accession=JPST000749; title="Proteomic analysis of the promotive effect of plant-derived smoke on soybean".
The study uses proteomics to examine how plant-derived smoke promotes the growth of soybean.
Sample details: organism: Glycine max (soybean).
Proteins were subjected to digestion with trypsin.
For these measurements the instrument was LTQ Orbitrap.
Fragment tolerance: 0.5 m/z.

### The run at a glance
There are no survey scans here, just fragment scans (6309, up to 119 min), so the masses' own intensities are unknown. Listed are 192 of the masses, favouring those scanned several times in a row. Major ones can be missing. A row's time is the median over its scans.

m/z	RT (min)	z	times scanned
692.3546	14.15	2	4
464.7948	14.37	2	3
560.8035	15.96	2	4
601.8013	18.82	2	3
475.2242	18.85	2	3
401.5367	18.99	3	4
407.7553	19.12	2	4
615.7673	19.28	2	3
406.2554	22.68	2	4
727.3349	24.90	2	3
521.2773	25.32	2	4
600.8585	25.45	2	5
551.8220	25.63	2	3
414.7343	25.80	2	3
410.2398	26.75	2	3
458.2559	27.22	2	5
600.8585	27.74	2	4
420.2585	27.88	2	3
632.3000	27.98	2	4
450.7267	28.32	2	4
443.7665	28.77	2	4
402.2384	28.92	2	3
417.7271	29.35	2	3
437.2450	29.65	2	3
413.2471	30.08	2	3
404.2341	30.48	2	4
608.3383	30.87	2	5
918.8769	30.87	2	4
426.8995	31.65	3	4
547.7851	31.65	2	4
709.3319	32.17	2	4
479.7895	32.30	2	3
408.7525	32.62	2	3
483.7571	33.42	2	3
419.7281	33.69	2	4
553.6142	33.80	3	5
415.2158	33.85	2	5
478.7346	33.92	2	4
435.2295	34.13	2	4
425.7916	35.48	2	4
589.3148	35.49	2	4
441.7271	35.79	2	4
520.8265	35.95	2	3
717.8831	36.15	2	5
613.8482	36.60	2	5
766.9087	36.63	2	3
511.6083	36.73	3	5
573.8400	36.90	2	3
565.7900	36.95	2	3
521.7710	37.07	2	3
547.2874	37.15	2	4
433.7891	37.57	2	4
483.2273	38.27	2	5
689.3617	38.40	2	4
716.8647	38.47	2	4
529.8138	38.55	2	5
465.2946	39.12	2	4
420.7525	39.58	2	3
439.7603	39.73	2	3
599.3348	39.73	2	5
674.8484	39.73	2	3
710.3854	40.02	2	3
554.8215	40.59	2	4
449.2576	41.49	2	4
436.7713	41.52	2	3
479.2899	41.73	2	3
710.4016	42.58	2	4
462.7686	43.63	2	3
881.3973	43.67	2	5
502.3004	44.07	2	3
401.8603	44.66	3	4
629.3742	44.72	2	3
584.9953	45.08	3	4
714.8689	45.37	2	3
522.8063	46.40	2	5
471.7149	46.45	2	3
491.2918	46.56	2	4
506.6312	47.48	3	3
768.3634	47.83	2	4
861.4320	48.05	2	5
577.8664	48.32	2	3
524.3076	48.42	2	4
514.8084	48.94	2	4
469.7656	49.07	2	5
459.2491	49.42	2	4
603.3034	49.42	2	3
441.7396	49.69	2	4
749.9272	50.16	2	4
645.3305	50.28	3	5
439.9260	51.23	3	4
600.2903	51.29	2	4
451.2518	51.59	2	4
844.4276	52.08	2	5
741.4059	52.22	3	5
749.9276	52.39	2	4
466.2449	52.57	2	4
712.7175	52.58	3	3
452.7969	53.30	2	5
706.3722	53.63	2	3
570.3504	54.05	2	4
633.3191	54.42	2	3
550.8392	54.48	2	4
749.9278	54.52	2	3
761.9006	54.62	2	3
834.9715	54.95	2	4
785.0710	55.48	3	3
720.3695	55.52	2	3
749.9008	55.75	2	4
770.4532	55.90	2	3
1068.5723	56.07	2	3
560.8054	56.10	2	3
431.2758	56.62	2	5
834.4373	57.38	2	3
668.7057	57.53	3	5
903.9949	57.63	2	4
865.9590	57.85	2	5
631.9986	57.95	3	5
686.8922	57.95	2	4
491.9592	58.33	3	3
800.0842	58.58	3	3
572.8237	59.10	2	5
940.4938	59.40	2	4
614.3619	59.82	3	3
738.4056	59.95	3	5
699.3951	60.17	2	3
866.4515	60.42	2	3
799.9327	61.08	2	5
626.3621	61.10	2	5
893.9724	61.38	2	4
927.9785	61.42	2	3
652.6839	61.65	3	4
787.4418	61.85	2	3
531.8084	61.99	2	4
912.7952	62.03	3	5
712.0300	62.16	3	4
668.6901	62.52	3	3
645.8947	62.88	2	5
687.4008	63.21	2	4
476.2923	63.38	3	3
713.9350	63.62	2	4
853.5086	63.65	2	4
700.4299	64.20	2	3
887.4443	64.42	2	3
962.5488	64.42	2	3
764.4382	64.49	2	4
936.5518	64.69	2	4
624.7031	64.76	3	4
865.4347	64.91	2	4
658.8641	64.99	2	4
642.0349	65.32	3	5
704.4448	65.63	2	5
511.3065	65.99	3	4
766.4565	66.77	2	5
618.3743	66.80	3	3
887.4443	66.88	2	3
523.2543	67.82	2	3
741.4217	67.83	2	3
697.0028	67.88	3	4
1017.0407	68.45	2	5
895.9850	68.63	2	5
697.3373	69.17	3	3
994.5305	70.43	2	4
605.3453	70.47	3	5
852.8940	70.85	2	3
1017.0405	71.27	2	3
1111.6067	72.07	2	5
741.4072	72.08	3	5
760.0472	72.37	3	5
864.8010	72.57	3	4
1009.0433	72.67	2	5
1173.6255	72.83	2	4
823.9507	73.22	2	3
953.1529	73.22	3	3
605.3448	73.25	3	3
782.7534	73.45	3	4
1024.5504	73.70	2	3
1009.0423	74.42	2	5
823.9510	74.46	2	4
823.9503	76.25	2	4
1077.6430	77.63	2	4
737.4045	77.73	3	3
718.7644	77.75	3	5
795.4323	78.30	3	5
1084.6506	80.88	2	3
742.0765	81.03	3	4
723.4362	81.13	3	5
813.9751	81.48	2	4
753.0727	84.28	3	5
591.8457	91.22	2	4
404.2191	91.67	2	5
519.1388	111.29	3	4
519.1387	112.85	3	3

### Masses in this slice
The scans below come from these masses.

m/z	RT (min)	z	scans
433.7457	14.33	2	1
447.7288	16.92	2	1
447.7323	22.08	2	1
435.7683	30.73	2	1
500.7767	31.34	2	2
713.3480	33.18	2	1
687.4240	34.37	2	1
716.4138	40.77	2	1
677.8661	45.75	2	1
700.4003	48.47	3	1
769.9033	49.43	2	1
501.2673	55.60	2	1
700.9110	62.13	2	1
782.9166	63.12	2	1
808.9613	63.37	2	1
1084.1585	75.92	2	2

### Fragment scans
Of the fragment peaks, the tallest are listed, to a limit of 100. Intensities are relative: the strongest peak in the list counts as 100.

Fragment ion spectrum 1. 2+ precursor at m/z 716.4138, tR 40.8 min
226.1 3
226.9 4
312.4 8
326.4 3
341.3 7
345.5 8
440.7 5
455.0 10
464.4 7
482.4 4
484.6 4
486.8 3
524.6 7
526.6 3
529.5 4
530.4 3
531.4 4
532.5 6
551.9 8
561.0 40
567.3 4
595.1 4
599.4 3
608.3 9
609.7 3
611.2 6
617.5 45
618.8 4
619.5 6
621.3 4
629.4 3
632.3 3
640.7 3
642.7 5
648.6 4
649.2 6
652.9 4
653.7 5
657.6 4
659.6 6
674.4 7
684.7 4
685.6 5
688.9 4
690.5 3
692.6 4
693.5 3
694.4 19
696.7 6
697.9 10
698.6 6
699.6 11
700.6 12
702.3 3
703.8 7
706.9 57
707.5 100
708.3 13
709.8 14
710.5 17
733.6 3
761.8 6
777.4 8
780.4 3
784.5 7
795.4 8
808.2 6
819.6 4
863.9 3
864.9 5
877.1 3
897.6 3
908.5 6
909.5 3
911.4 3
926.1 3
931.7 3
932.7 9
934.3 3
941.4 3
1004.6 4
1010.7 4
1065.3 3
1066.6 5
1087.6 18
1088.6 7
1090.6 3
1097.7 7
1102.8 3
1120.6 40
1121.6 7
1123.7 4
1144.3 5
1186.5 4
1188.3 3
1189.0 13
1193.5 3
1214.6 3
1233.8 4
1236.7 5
Candidate: TPLPDLVTIHTPK (prob. 0.50); alternatively TPLPDIVTIHTPK (prob. 0.50)
These differ only by I and L, which have the same mass.
Peak annotations under the best match:
- b3, 312.4
- y3, 345.5
- y8²⁺, 455.0
- y4-H2O, 464.4
- y4, 482.4
- y10²⁺, 561.0
- y11-H2O²⁺, 608.3
- y11²⁺, 617.5
- precursor-H2O²⁺, 707.5
- b8-H2O, 819.6
- b9-H2O, 932.7
- b10, 1087.6
- b10+i, 1088.6
- y10-H2O, 1102.8
- y10, 1120.6
- y10+i, 1121.6
- b11, 1189.0
- y11, 1233.8

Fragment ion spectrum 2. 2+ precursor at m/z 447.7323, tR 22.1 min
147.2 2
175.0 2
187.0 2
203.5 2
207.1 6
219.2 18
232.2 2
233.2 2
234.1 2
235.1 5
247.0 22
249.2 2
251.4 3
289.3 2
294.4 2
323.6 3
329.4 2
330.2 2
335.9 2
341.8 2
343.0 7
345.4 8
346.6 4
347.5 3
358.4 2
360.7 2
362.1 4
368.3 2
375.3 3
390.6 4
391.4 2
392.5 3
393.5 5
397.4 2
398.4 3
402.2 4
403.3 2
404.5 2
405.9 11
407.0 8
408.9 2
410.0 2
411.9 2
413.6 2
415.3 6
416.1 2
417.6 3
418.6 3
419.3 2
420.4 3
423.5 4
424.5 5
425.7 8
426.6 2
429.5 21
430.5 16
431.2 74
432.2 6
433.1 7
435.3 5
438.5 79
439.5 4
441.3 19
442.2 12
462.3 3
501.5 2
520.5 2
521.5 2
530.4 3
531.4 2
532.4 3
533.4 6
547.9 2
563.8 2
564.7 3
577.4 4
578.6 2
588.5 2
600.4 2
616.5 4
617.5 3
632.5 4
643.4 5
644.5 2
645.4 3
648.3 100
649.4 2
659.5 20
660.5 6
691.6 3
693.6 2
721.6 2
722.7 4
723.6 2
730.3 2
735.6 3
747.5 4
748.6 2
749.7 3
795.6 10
Candidate: VFDADVTK (prob. 0.40); alternatively VFDADLSK (prob. 0.35)
Different peptides fit this precursor.
Peak annotations under the best match:
- y1, 147.2
- a2, 219.2
- b2, 247.0
- b3, 362.1
- b4, 433.1
- precursor-H2O²⁺, 438.5
- y4, 462.3
- y6, 648.3
- y6+i, 649.4
- b7-H2O, 730.3
- y7, 795.6

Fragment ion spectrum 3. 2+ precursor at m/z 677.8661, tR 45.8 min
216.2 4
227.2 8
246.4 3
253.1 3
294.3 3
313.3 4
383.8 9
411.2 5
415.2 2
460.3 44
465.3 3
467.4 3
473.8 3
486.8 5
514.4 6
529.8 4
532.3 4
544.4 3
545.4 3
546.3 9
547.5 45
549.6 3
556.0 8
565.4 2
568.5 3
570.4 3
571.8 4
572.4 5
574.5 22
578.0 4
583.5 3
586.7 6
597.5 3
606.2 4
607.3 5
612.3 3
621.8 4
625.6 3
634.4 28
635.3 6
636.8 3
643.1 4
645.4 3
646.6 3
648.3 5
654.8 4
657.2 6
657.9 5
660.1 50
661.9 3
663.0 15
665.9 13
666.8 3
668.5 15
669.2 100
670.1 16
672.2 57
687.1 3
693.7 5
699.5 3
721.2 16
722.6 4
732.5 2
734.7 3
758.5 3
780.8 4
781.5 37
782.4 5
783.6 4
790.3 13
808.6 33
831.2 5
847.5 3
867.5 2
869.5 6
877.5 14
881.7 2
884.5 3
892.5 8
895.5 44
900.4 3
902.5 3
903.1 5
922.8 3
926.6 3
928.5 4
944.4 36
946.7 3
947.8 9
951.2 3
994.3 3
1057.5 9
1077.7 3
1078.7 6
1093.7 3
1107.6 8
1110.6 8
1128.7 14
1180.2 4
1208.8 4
Candidate: LLALYFSSPDTK (prob. 0.99)
Peak annotations:
- b2, 227.2
- y4, 460.3
- a5, 546.3
- y5, 547.5
- y10-H2O²⁺, 556.0
- b5, 574.5
- y6, 634.4
- y6+i, 635.3
- precursor-H2O²⁺, 669.2
- y7, 781.5
- y7+i, 782.4
- b7, 808.6
- b8-H2O, 877.5
- b8, 895.5
- y8-H2O, 926.6
- y8, 944.4
- y9, 1057.5
- b10, 1107.6
- y10-H2O, 1110.6
- y10, 1128.7
- b11, 1208.8

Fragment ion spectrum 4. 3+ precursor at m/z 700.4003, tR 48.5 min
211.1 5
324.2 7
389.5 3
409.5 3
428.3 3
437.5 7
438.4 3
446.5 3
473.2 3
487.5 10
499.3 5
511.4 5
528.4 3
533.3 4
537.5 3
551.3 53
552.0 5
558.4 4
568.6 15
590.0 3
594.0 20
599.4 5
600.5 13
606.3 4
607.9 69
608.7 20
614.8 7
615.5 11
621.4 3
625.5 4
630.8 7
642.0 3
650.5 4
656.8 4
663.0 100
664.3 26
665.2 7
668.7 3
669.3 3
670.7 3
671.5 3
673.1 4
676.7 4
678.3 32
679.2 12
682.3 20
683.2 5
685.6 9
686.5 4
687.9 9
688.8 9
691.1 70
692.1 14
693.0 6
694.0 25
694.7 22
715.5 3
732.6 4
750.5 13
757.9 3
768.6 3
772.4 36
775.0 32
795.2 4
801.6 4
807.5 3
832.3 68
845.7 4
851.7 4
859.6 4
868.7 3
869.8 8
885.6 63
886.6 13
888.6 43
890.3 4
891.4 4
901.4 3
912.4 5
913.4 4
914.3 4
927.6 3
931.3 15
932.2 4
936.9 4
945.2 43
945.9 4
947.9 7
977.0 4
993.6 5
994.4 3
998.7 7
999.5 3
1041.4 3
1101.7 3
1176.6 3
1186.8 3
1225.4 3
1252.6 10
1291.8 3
Candidate: IPIINPSTQHIIGDIPAATK (prob. 0.99)
Peak annotations:
- b2, 211.1
- b3, 324.2
- b4, 437.5
- y5, 487.5
- b5 or b10²⁺, 551.3
- y11²⁺, 568.6
- y6, 600.5
- b11²⁺, 607.9
- y19³⁺, 663.0
- b12²⁺, 664.3
- precursor-H2O³⁺, 694.7
- y7, 715.5
- b14²⁺, 750.5
- y8, 772.4
- y15²⁺, 775.0
- y16²⁺, 832.3
- y9, 885.6
- y9+i, 886.6
- y17²⁺, 888.6
- y18²⁺, 945.2
- y19²⁺, 993.6
- y10, 998.7
- b10, 1101.7

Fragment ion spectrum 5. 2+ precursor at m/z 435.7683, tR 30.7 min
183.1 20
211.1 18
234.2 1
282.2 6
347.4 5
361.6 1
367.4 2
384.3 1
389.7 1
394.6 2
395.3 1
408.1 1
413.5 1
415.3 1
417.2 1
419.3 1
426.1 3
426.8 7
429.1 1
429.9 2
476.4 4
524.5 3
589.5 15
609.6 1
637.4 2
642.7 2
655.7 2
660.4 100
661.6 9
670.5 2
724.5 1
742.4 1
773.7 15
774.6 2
Candidate: PLAIELSK (prob. 0.90)
Peak annotations:
- a2, 183.1
- b2, 211.1
- b3, 282.2
- y3, 347.4
- precursor-H2O²⁺, 426.8
- y4, 476.4
- b5, 524.5
- y5, 589.5
- b6, 637.4
- y6, 660.4
- y6+i, 661.6
- y7, 773.7
- y7+i, 774.6

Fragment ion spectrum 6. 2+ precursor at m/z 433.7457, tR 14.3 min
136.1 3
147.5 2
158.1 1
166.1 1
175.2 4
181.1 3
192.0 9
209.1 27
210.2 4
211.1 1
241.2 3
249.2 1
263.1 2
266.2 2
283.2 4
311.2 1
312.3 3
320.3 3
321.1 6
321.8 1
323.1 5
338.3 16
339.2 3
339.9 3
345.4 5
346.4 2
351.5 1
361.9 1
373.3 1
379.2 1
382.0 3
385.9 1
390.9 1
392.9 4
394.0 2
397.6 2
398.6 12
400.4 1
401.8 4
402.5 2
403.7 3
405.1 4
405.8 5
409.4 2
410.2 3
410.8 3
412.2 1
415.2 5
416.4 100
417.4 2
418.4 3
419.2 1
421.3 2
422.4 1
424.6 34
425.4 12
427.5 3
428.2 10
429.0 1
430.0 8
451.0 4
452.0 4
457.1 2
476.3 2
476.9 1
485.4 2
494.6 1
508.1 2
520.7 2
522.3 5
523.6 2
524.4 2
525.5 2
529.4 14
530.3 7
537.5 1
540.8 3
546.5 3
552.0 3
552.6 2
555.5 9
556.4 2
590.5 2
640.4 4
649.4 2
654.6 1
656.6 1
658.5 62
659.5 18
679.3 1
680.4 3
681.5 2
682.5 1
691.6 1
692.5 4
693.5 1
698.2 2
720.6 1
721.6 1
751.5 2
Candidate: AHEIAGLR (prob. 0.99)
Peak annotations:
- y1, 175.2
- a2, 181.1
- b2, 209.1
- b3-H2O, 320.3
- b3, 338.3
- y7²⁺, 398.6
- y4, 416.4
- y4+i, 417.4
- precursor-H2O²⁺, 424.6
- b5, 522.3
- y5, 529.4
- y6-H2O, 640.4
- y6, 658.5
- y6+i, 659.5
- b7, 692.5
- b7+i, 693.5

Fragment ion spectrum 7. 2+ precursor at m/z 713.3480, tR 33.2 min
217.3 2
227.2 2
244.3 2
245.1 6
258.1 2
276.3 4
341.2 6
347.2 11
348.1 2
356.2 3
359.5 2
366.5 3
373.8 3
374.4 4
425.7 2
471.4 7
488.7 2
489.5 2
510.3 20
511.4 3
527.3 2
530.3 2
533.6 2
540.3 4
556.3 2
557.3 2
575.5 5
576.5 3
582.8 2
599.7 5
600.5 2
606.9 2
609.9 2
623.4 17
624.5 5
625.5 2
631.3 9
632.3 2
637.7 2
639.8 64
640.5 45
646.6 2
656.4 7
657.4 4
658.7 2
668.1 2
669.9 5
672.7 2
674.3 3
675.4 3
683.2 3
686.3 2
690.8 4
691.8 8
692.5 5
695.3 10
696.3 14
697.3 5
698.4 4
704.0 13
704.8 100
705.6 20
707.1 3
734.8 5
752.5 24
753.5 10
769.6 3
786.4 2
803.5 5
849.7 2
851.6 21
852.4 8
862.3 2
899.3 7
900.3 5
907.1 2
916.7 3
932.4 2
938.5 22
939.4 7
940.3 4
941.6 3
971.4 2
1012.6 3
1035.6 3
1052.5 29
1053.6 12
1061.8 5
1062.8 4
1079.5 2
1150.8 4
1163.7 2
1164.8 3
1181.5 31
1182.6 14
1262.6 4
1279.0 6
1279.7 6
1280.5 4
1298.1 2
Candidate: FPENSVELYAEK (prob. 0.90); alternatively FPQDSVELYAEK (prob. 0.05)
Different peptides fit this precursor.
Peak annotations under the best match:
- b2-H2O, 227.2
- b2, 245.1
- y2, 276.3
- y3, 347.2
- b3-H2O, 356.2
- y4, 510.3
- y4+i, 511.4
- y5, 623.4
- y5+i, 624.5
- y11²⁺, 639.8
- b6-H2O, 656.4
- b6, 674.3
- precursor-H2O²⁺, 704.8
- y6, 752.5
- y6+i, 753.5
- b7, 803.5
- y7, 851.6
- y7+i, 852.4
- b8-NH3, 899.3
- b8-NH3+i, 900.3
- y8, 938.5
- y8+i, 939.4
- y9-NH3, 1035.6
- y9, 1052.5
- y9+i, 1053.6
- b9, 1079.5
- y10, 1181.5
- y10+i, 1182.6
- b11-NH3, 1262.6
- b11, 1279.7

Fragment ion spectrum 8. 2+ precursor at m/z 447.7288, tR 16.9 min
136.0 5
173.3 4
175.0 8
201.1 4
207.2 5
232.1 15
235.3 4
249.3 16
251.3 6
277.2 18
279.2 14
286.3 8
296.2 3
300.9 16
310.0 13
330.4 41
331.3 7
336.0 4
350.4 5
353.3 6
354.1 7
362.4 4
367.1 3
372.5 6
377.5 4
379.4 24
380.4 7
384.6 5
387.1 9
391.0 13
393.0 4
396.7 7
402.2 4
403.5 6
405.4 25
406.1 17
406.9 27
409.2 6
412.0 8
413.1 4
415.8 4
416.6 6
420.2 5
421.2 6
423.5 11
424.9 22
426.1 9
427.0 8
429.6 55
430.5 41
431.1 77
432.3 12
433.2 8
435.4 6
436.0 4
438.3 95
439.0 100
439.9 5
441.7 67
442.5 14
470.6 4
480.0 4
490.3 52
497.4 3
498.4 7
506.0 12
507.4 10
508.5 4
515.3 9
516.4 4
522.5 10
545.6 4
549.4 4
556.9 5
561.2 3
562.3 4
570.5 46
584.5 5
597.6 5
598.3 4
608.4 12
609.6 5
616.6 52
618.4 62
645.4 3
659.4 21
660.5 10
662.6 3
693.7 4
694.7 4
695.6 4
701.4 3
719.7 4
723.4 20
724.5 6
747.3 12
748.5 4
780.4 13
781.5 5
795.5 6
Candidate: LGDTQFGR as its M+1 isotope (prob. 0.99)
Peak annotations:
- y2, 232.1
- b3, 286.3
- y3, 379.4
- y3+i, 380.4
- b4, 387.1
- y7²⁺, 391.0
- precursor-H2O²⁺, 438.3
- b5-H2O, 497.4
- b5-NH3, 498.4
- y4, 507.4
- y4+i, 508.5
- b5, 515.3
- b5+i, 516.4
- y5, 608.4
- b6-NH3, 645.4
- b7-H2O, 701.4
- y6, 723.4
- y6+i, 724.5
- y7, 780.4
- y7+i, 781.5

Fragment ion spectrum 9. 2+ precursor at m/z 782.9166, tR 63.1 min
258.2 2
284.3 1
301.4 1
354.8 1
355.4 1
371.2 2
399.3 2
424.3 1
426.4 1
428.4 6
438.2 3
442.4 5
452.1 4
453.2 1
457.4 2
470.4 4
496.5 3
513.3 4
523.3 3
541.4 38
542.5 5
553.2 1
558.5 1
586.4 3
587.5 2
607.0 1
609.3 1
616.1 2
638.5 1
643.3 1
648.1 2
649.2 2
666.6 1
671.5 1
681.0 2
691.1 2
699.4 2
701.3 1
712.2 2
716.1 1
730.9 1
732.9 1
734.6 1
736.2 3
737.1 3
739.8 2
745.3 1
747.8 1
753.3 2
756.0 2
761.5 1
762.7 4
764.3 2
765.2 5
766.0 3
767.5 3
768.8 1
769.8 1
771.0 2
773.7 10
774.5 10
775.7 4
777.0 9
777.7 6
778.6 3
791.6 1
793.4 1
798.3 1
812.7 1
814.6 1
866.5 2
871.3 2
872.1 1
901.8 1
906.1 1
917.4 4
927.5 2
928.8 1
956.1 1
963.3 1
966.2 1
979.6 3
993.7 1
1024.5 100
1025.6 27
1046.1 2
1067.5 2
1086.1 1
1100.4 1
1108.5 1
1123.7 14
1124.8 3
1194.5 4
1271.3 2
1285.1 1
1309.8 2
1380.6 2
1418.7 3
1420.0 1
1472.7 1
Candidate: IAADAVPDLLEYFK (prob. 0.99)
Peak annotations:
- b4, 371.2
- b5, 442.4
- y3, 457.4
- a6, 513.3
- b6-H2O, 523.3
- b6, 541.4
- b6+i, 542.5
- y4, 586.4
- y5, 699.4
- precursor-H2O²⁺, 773.7
- b9, 866.5
- y7, 927.5
- b10, 979.6
- y8, 1024.5
- y8+i, 1025.6
- y9, 1123.7
- y9+i, 1124.8
- y10, 1194.5
- y12, 1380.6
- b13, 1418.7

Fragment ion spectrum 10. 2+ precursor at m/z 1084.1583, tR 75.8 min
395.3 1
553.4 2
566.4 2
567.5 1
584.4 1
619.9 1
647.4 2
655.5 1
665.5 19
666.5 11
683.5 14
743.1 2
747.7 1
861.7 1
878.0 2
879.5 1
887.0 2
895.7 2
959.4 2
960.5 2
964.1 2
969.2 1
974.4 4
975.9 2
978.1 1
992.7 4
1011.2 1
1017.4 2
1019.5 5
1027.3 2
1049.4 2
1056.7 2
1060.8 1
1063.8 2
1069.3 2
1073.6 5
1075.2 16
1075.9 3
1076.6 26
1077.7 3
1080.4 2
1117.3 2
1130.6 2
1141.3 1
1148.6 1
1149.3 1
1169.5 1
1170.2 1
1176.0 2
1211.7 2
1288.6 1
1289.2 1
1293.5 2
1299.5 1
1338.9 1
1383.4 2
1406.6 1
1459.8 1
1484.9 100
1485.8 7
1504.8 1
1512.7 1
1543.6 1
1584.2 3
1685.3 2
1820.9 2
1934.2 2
Candidate: VLGVNTVPVLVGPVSYLLLSK (prob. 0.99)
Peak annotations:
- b7-H2O, 665.5
- b7-H2O+i, 666.5
- b7, 683.5
- b10, 992.7
- y9, 1019.5
- b11-H2O, 1073.6
- precursor-H2O²⁺, 1075.2
- precursor-NH3²⁺, 1075.9
- y10, 1076.6
- y10+i, 1077.7
- y14, 1484.9
- y14+i, 1485.8
- y15, 1584.2
- b19, 1934.2

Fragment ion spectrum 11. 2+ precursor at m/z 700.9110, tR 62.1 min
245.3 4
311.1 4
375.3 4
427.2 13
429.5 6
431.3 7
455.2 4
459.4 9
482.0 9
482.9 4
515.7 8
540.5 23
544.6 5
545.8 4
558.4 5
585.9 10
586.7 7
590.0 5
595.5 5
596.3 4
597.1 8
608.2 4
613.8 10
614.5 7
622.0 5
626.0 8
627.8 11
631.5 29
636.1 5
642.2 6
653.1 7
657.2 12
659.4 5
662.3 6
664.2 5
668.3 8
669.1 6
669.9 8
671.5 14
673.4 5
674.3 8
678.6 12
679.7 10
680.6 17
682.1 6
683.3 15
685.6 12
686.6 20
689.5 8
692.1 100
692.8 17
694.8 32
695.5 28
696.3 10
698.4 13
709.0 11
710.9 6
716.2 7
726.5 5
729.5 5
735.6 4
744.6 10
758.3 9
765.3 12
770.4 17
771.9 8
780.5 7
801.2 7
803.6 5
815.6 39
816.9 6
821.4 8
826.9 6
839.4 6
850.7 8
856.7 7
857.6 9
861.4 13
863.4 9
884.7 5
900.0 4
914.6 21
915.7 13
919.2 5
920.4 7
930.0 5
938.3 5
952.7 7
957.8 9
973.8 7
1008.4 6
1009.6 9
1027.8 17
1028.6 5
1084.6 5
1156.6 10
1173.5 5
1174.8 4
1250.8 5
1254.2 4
Candidate: FPELVALSLLGNK (prob. 0.99)
Peak annotations:
- b2, 245.3
- y4, 431.3
- a4, 459.4
- y5, 544.6
- a5, 558.4
- y12²⁺, 627.8
- y6, 631.5
- b6, 657.2
- precursor-H2O²⁺, 692.1
- y7-H2O, 726.5
- y7, 744.6
- b7, 770.4
- y8, 815.6
- b8, 857.6
- y9, 914.6
- y9+i, 915.7
- b9-H2O, 952.7
- y10, 1027.8
- y10+i, 1028.6
- y11, 1156.6

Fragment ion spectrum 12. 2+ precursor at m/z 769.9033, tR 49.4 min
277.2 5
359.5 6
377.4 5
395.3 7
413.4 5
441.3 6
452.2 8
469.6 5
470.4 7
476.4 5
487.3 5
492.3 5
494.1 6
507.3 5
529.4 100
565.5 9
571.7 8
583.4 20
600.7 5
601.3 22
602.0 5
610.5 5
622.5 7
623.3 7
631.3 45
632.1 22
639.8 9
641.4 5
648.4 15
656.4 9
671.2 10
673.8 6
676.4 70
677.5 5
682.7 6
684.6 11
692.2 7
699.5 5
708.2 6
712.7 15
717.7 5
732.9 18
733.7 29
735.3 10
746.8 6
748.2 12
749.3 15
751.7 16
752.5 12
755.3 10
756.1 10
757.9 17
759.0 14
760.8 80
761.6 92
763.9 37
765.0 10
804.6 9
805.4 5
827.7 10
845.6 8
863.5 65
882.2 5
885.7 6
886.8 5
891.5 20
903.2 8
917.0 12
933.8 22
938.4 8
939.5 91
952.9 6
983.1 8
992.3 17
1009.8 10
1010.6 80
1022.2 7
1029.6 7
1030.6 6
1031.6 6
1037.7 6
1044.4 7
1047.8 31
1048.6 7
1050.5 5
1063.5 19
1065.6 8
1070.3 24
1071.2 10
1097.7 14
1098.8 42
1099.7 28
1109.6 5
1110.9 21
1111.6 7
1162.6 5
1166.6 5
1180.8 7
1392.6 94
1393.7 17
Candidate: AFSAVTASQFPWVK (prob. 0.99)
Peak annotations:
- b5, 476.4
- y4, 529.4
- b7, 648.4
- y5, 676.4
- y5+i, 677.5
- b8, 735.3
- precursor-H2O²⁺, 760.8
- y6, 804.6
- y6+i, 805.4
- b9-H2O, 845.6
- b9, 863.5
- y7, 891.5
- b10, 1010.6
- y9, 1063.5
- y10, 1162.6
- b13, 1392.6
- b13+i, 1393.7

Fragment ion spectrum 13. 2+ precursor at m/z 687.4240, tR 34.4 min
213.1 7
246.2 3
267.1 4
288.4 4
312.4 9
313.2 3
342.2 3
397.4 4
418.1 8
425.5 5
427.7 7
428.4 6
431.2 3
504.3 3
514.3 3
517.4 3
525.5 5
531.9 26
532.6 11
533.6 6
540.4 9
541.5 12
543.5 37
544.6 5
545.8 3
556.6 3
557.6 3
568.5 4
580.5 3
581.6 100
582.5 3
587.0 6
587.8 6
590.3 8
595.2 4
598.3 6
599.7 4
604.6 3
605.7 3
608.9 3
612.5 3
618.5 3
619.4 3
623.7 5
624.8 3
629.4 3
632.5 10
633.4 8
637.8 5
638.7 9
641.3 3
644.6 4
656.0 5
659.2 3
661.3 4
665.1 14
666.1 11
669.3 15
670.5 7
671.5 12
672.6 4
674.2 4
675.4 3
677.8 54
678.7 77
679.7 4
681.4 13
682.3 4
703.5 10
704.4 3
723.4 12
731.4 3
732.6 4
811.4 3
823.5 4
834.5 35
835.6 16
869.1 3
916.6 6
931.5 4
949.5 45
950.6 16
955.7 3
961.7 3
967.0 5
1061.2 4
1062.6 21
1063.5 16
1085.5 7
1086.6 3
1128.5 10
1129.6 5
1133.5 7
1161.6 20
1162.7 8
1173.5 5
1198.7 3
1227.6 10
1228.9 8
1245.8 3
Candidate: VIVIDYKPTVVK (prob. 0.99)
Peak annotations:
- b2, 213.1
- y2, 246.2
- b3, 312.4
- a4, 397.4
- y9²⁺, 531.9
- b5, 540.4
- y5, 543.5
- y5+i, 544.6
- y10²⁺, 581.6
- y6, 671.5
- y6+i, 672.6
- precursor-H2O²⁺, 678.7
- b6, 703.5
- b6+i, 704.4
- y7, 834.5
- y7+i, 835.6
- y8-H2O, 931.5
- y8, 949.5
- y8+i, 950.6
- y9, 1062.6
- y9+i, 1063.5
- b10, 1128.5
- b10+i, 1129.6
- y10, 1161.6
- y10+i, 1162.7
- b11, 1227.6

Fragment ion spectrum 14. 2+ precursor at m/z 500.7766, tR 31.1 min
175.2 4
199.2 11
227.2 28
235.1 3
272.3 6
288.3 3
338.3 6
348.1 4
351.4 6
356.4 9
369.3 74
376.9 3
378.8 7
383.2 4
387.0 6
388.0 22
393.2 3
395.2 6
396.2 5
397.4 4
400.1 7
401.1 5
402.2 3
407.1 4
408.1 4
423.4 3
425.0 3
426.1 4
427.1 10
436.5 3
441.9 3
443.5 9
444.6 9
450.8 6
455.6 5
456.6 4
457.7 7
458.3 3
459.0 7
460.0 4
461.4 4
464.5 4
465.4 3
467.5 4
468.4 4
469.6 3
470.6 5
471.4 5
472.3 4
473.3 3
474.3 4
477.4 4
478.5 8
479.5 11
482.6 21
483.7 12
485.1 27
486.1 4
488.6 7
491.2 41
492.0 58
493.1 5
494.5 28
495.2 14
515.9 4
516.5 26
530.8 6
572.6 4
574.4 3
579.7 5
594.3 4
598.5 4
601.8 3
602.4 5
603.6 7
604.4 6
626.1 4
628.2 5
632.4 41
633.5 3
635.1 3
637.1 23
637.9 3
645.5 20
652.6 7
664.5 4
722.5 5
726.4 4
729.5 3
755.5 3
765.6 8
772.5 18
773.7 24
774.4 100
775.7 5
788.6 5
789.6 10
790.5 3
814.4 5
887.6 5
Candidate: ILEEFPPR (prob. 0.99)
Peak annotations:
- y1, 175.2
- a2, 199.2
- b2, 227.2
- y2, 272.3
- b3-H2O, 338.3
- b3, 356.4
- y3, 369.3
- y6²⁺, 388.0
- y7²⁺, 444.6
- b4, 485.1
- b4+i, 486.1
- precursor-H2O²⁺, 492.0
- y4, 516.5
- b5, 632.4
- b5+i, 633.5
- y5, 645.5
- b6, 729.5
- y6, 774.4

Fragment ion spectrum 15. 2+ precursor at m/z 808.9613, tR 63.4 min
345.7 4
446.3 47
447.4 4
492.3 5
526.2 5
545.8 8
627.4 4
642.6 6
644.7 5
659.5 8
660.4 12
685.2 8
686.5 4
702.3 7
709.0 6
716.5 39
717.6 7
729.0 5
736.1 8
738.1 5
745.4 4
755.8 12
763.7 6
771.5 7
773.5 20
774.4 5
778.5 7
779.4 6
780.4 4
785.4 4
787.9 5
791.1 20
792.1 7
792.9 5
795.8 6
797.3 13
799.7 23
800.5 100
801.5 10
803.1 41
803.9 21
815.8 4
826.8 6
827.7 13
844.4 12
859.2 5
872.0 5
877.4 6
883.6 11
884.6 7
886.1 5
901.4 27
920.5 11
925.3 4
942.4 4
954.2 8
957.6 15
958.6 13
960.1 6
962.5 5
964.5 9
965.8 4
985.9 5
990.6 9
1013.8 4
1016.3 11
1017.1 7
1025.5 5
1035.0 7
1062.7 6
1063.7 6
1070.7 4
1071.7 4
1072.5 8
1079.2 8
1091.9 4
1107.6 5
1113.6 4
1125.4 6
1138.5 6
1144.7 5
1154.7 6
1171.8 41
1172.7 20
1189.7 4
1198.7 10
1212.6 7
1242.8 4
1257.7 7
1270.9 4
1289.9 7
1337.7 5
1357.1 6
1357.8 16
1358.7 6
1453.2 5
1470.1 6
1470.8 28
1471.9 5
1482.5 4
Candidate: FTVAQLIQGNVWLK (prob. 0.99)
Peak annotations:
- y3, 446.3
- y3+i, 447.4
- y5, 659.5
- b6, 660.4
- y12²⁺, 685.2
- y6, 716.5
- y6+i, 717.6
- b7, 773.5
- b7+i, 774.4
- y7, 844.4
- b8-H2O, 883.6
- y8, 957.6
- b9, 958.6
- y9, 1070.7
- b11-NH3, 1154.7
- b11, 1171.8
- b11+i, 1172.7
- y10, 1198.7
- b12, 1357.8
- b12+i, 1358.7
- b13, 1470.8
- b13+i, 1471.9

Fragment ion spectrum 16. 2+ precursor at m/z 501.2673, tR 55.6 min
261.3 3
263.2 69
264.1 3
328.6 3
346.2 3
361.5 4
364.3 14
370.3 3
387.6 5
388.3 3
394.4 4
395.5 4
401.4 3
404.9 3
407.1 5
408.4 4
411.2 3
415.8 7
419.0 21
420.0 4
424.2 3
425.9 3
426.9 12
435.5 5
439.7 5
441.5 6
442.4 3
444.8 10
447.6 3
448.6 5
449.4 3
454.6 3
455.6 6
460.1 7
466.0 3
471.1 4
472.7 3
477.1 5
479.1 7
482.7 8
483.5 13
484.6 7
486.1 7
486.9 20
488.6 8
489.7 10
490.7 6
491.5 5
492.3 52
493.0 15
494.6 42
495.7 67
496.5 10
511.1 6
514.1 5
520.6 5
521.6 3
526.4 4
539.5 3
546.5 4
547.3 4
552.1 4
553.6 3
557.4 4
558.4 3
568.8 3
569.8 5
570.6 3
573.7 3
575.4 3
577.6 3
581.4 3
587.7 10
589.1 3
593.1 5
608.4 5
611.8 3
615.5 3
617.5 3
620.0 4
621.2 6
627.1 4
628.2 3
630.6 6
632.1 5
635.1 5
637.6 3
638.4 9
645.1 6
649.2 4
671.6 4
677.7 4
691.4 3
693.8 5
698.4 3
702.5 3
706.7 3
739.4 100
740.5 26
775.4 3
Candidate: LLHPFMPF (prob. 0.95)
Peak annotations:
- y2, 263.2
- b3, 364.3
- b7²⁺, 419.0
- y7²⁺, 444.8
- precursor-H2O²⁺, 492.3
- b5, 608.4
- y5, 638.4
- b6, 739.4
- b6+i, 740.5

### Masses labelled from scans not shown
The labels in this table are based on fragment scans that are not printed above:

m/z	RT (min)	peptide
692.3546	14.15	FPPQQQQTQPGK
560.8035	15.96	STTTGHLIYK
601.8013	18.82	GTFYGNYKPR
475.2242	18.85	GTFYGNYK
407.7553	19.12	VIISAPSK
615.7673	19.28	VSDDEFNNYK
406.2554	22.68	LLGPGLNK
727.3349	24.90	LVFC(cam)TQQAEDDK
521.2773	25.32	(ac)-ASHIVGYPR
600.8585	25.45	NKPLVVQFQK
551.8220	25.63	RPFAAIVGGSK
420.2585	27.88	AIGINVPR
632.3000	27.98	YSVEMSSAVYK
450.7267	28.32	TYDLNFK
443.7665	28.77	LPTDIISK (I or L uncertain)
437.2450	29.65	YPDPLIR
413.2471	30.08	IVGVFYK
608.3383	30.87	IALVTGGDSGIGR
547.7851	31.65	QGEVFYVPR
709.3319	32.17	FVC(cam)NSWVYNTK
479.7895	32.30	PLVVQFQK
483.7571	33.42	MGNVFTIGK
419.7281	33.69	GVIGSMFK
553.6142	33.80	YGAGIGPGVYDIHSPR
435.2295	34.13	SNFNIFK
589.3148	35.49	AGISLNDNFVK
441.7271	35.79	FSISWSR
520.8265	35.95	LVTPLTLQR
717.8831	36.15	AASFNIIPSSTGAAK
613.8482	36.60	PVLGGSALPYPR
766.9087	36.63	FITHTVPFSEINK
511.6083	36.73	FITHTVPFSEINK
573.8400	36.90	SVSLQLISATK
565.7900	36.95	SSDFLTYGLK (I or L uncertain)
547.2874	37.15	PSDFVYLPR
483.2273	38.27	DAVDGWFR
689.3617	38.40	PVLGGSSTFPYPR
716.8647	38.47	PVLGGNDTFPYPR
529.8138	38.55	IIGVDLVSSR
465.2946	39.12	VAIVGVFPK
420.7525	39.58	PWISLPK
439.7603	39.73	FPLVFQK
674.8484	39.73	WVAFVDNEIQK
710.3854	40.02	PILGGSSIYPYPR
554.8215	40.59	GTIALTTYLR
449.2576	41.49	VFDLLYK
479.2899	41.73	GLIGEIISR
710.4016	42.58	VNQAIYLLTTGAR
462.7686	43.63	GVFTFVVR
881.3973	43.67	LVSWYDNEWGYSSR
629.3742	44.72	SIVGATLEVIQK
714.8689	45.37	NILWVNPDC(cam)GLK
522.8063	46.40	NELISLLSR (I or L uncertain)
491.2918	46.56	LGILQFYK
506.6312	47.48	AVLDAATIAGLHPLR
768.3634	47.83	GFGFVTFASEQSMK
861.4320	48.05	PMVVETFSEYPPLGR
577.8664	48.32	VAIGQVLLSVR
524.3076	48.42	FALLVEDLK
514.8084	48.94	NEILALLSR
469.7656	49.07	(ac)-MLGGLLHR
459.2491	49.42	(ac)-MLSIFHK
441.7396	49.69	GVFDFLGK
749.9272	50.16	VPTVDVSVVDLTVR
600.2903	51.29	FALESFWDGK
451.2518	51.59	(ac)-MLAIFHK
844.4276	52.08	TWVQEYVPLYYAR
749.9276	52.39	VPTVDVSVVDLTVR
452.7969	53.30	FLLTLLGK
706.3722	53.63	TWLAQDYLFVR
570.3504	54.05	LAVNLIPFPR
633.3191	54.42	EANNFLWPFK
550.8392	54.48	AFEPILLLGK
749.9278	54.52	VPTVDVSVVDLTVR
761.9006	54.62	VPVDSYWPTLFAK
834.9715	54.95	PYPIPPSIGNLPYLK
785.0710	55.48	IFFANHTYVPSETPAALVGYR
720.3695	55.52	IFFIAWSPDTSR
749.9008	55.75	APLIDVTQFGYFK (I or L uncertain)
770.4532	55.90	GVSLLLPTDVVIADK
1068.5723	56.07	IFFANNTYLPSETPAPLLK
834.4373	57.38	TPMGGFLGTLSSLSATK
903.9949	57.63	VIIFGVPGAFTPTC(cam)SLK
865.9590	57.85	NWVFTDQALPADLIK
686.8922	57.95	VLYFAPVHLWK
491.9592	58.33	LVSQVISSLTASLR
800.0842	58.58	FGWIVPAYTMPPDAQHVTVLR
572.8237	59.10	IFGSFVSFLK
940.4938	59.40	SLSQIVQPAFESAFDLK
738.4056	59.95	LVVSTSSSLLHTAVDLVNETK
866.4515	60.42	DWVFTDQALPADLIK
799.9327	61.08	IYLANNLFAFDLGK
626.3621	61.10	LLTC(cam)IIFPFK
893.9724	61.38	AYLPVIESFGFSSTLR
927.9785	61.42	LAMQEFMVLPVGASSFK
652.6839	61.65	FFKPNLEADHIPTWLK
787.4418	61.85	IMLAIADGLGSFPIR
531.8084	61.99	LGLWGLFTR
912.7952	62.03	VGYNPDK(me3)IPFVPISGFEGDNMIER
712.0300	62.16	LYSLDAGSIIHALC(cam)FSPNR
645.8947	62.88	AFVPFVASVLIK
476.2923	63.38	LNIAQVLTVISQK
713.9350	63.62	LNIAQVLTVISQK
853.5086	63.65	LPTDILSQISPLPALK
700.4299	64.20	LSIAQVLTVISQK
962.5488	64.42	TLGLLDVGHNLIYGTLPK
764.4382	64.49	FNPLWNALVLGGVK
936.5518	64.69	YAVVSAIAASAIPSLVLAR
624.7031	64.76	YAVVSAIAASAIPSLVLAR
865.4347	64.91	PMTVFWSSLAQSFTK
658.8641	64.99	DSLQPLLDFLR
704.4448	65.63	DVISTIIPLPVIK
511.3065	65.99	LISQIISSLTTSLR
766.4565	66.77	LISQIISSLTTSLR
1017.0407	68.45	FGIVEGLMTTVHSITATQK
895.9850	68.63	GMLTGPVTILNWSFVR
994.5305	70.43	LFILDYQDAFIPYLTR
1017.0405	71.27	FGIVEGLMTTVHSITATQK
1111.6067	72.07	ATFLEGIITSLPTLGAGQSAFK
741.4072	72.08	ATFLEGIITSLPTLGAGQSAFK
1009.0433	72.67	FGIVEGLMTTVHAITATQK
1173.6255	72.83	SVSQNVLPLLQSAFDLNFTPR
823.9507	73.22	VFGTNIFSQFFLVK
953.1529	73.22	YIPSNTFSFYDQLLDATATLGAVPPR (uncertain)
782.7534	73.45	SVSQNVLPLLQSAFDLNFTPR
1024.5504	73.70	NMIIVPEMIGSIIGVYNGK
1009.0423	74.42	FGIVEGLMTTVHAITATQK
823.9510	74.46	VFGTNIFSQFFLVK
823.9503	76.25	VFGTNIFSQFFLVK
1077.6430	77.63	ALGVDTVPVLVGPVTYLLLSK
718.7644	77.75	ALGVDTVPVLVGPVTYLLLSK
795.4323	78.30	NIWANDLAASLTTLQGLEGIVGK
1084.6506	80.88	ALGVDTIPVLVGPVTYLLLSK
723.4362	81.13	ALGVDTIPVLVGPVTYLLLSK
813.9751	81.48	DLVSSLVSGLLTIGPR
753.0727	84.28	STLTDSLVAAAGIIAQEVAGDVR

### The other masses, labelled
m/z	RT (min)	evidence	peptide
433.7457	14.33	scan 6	AHEIAGLR
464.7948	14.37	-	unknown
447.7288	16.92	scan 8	LGDTQFGR as its M+1 isotope
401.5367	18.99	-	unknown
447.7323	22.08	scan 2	VFDADVTK (only a guess)
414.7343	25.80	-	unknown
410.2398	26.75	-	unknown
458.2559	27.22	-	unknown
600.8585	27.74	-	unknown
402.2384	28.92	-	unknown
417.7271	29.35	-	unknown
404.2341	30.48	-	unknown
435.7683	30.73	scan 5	PLAIELSK
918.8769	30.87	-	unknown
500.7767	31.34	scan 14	ILEEFPPR
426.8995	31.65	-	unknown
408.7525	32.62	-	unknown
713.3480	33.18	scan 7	FPENSVELYAEK
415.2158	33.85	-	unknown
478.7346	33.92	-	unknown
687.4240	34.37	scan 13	VIVIDYKPTVVK
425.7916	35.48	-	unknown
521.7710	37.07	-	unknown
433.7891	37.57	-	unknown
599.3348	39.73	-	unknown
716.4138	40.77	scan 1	TPLPDLVTIHTPK (I or L uncertain)
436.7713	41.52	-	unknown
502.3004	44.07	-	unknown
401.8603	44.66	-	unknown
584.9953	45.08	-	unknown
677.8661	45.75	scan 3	LLALYFSSPDTK
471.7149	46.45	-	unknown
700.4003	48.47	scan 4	IPIINPSTQHIIGDIPAATK
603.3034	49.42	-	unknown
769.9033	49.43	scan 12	AFSAVTASQFPWVK
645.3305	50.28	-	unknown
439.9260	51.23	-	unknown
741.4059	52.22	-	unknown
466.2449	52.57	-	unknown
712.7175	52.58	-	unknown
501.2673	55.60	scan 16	LLHPFMPF
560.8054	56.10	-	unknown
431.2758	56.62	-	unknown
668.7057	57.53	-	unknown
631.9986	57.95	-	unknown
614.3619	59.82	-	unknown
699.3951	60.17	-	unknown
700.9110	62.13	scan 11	FPELVALSLLGNK
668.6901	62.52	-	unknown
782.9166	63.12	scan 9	IAADAVPDLLEYFK
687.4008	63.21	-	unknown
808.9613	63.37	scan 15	FTVAQLIQGNVWLK
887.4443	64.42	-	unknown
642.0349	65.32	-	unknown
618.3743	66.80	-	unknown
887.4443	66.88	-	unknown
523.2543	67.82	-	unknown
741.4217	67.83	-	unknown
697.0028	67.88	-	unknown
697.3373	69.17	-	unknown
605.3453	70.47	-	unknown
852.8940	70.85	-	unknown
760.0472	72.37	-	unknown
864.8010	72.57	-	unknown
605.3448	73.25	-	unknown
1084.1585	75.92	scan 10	VLGVNTVPVLVGPVSYLLLSK
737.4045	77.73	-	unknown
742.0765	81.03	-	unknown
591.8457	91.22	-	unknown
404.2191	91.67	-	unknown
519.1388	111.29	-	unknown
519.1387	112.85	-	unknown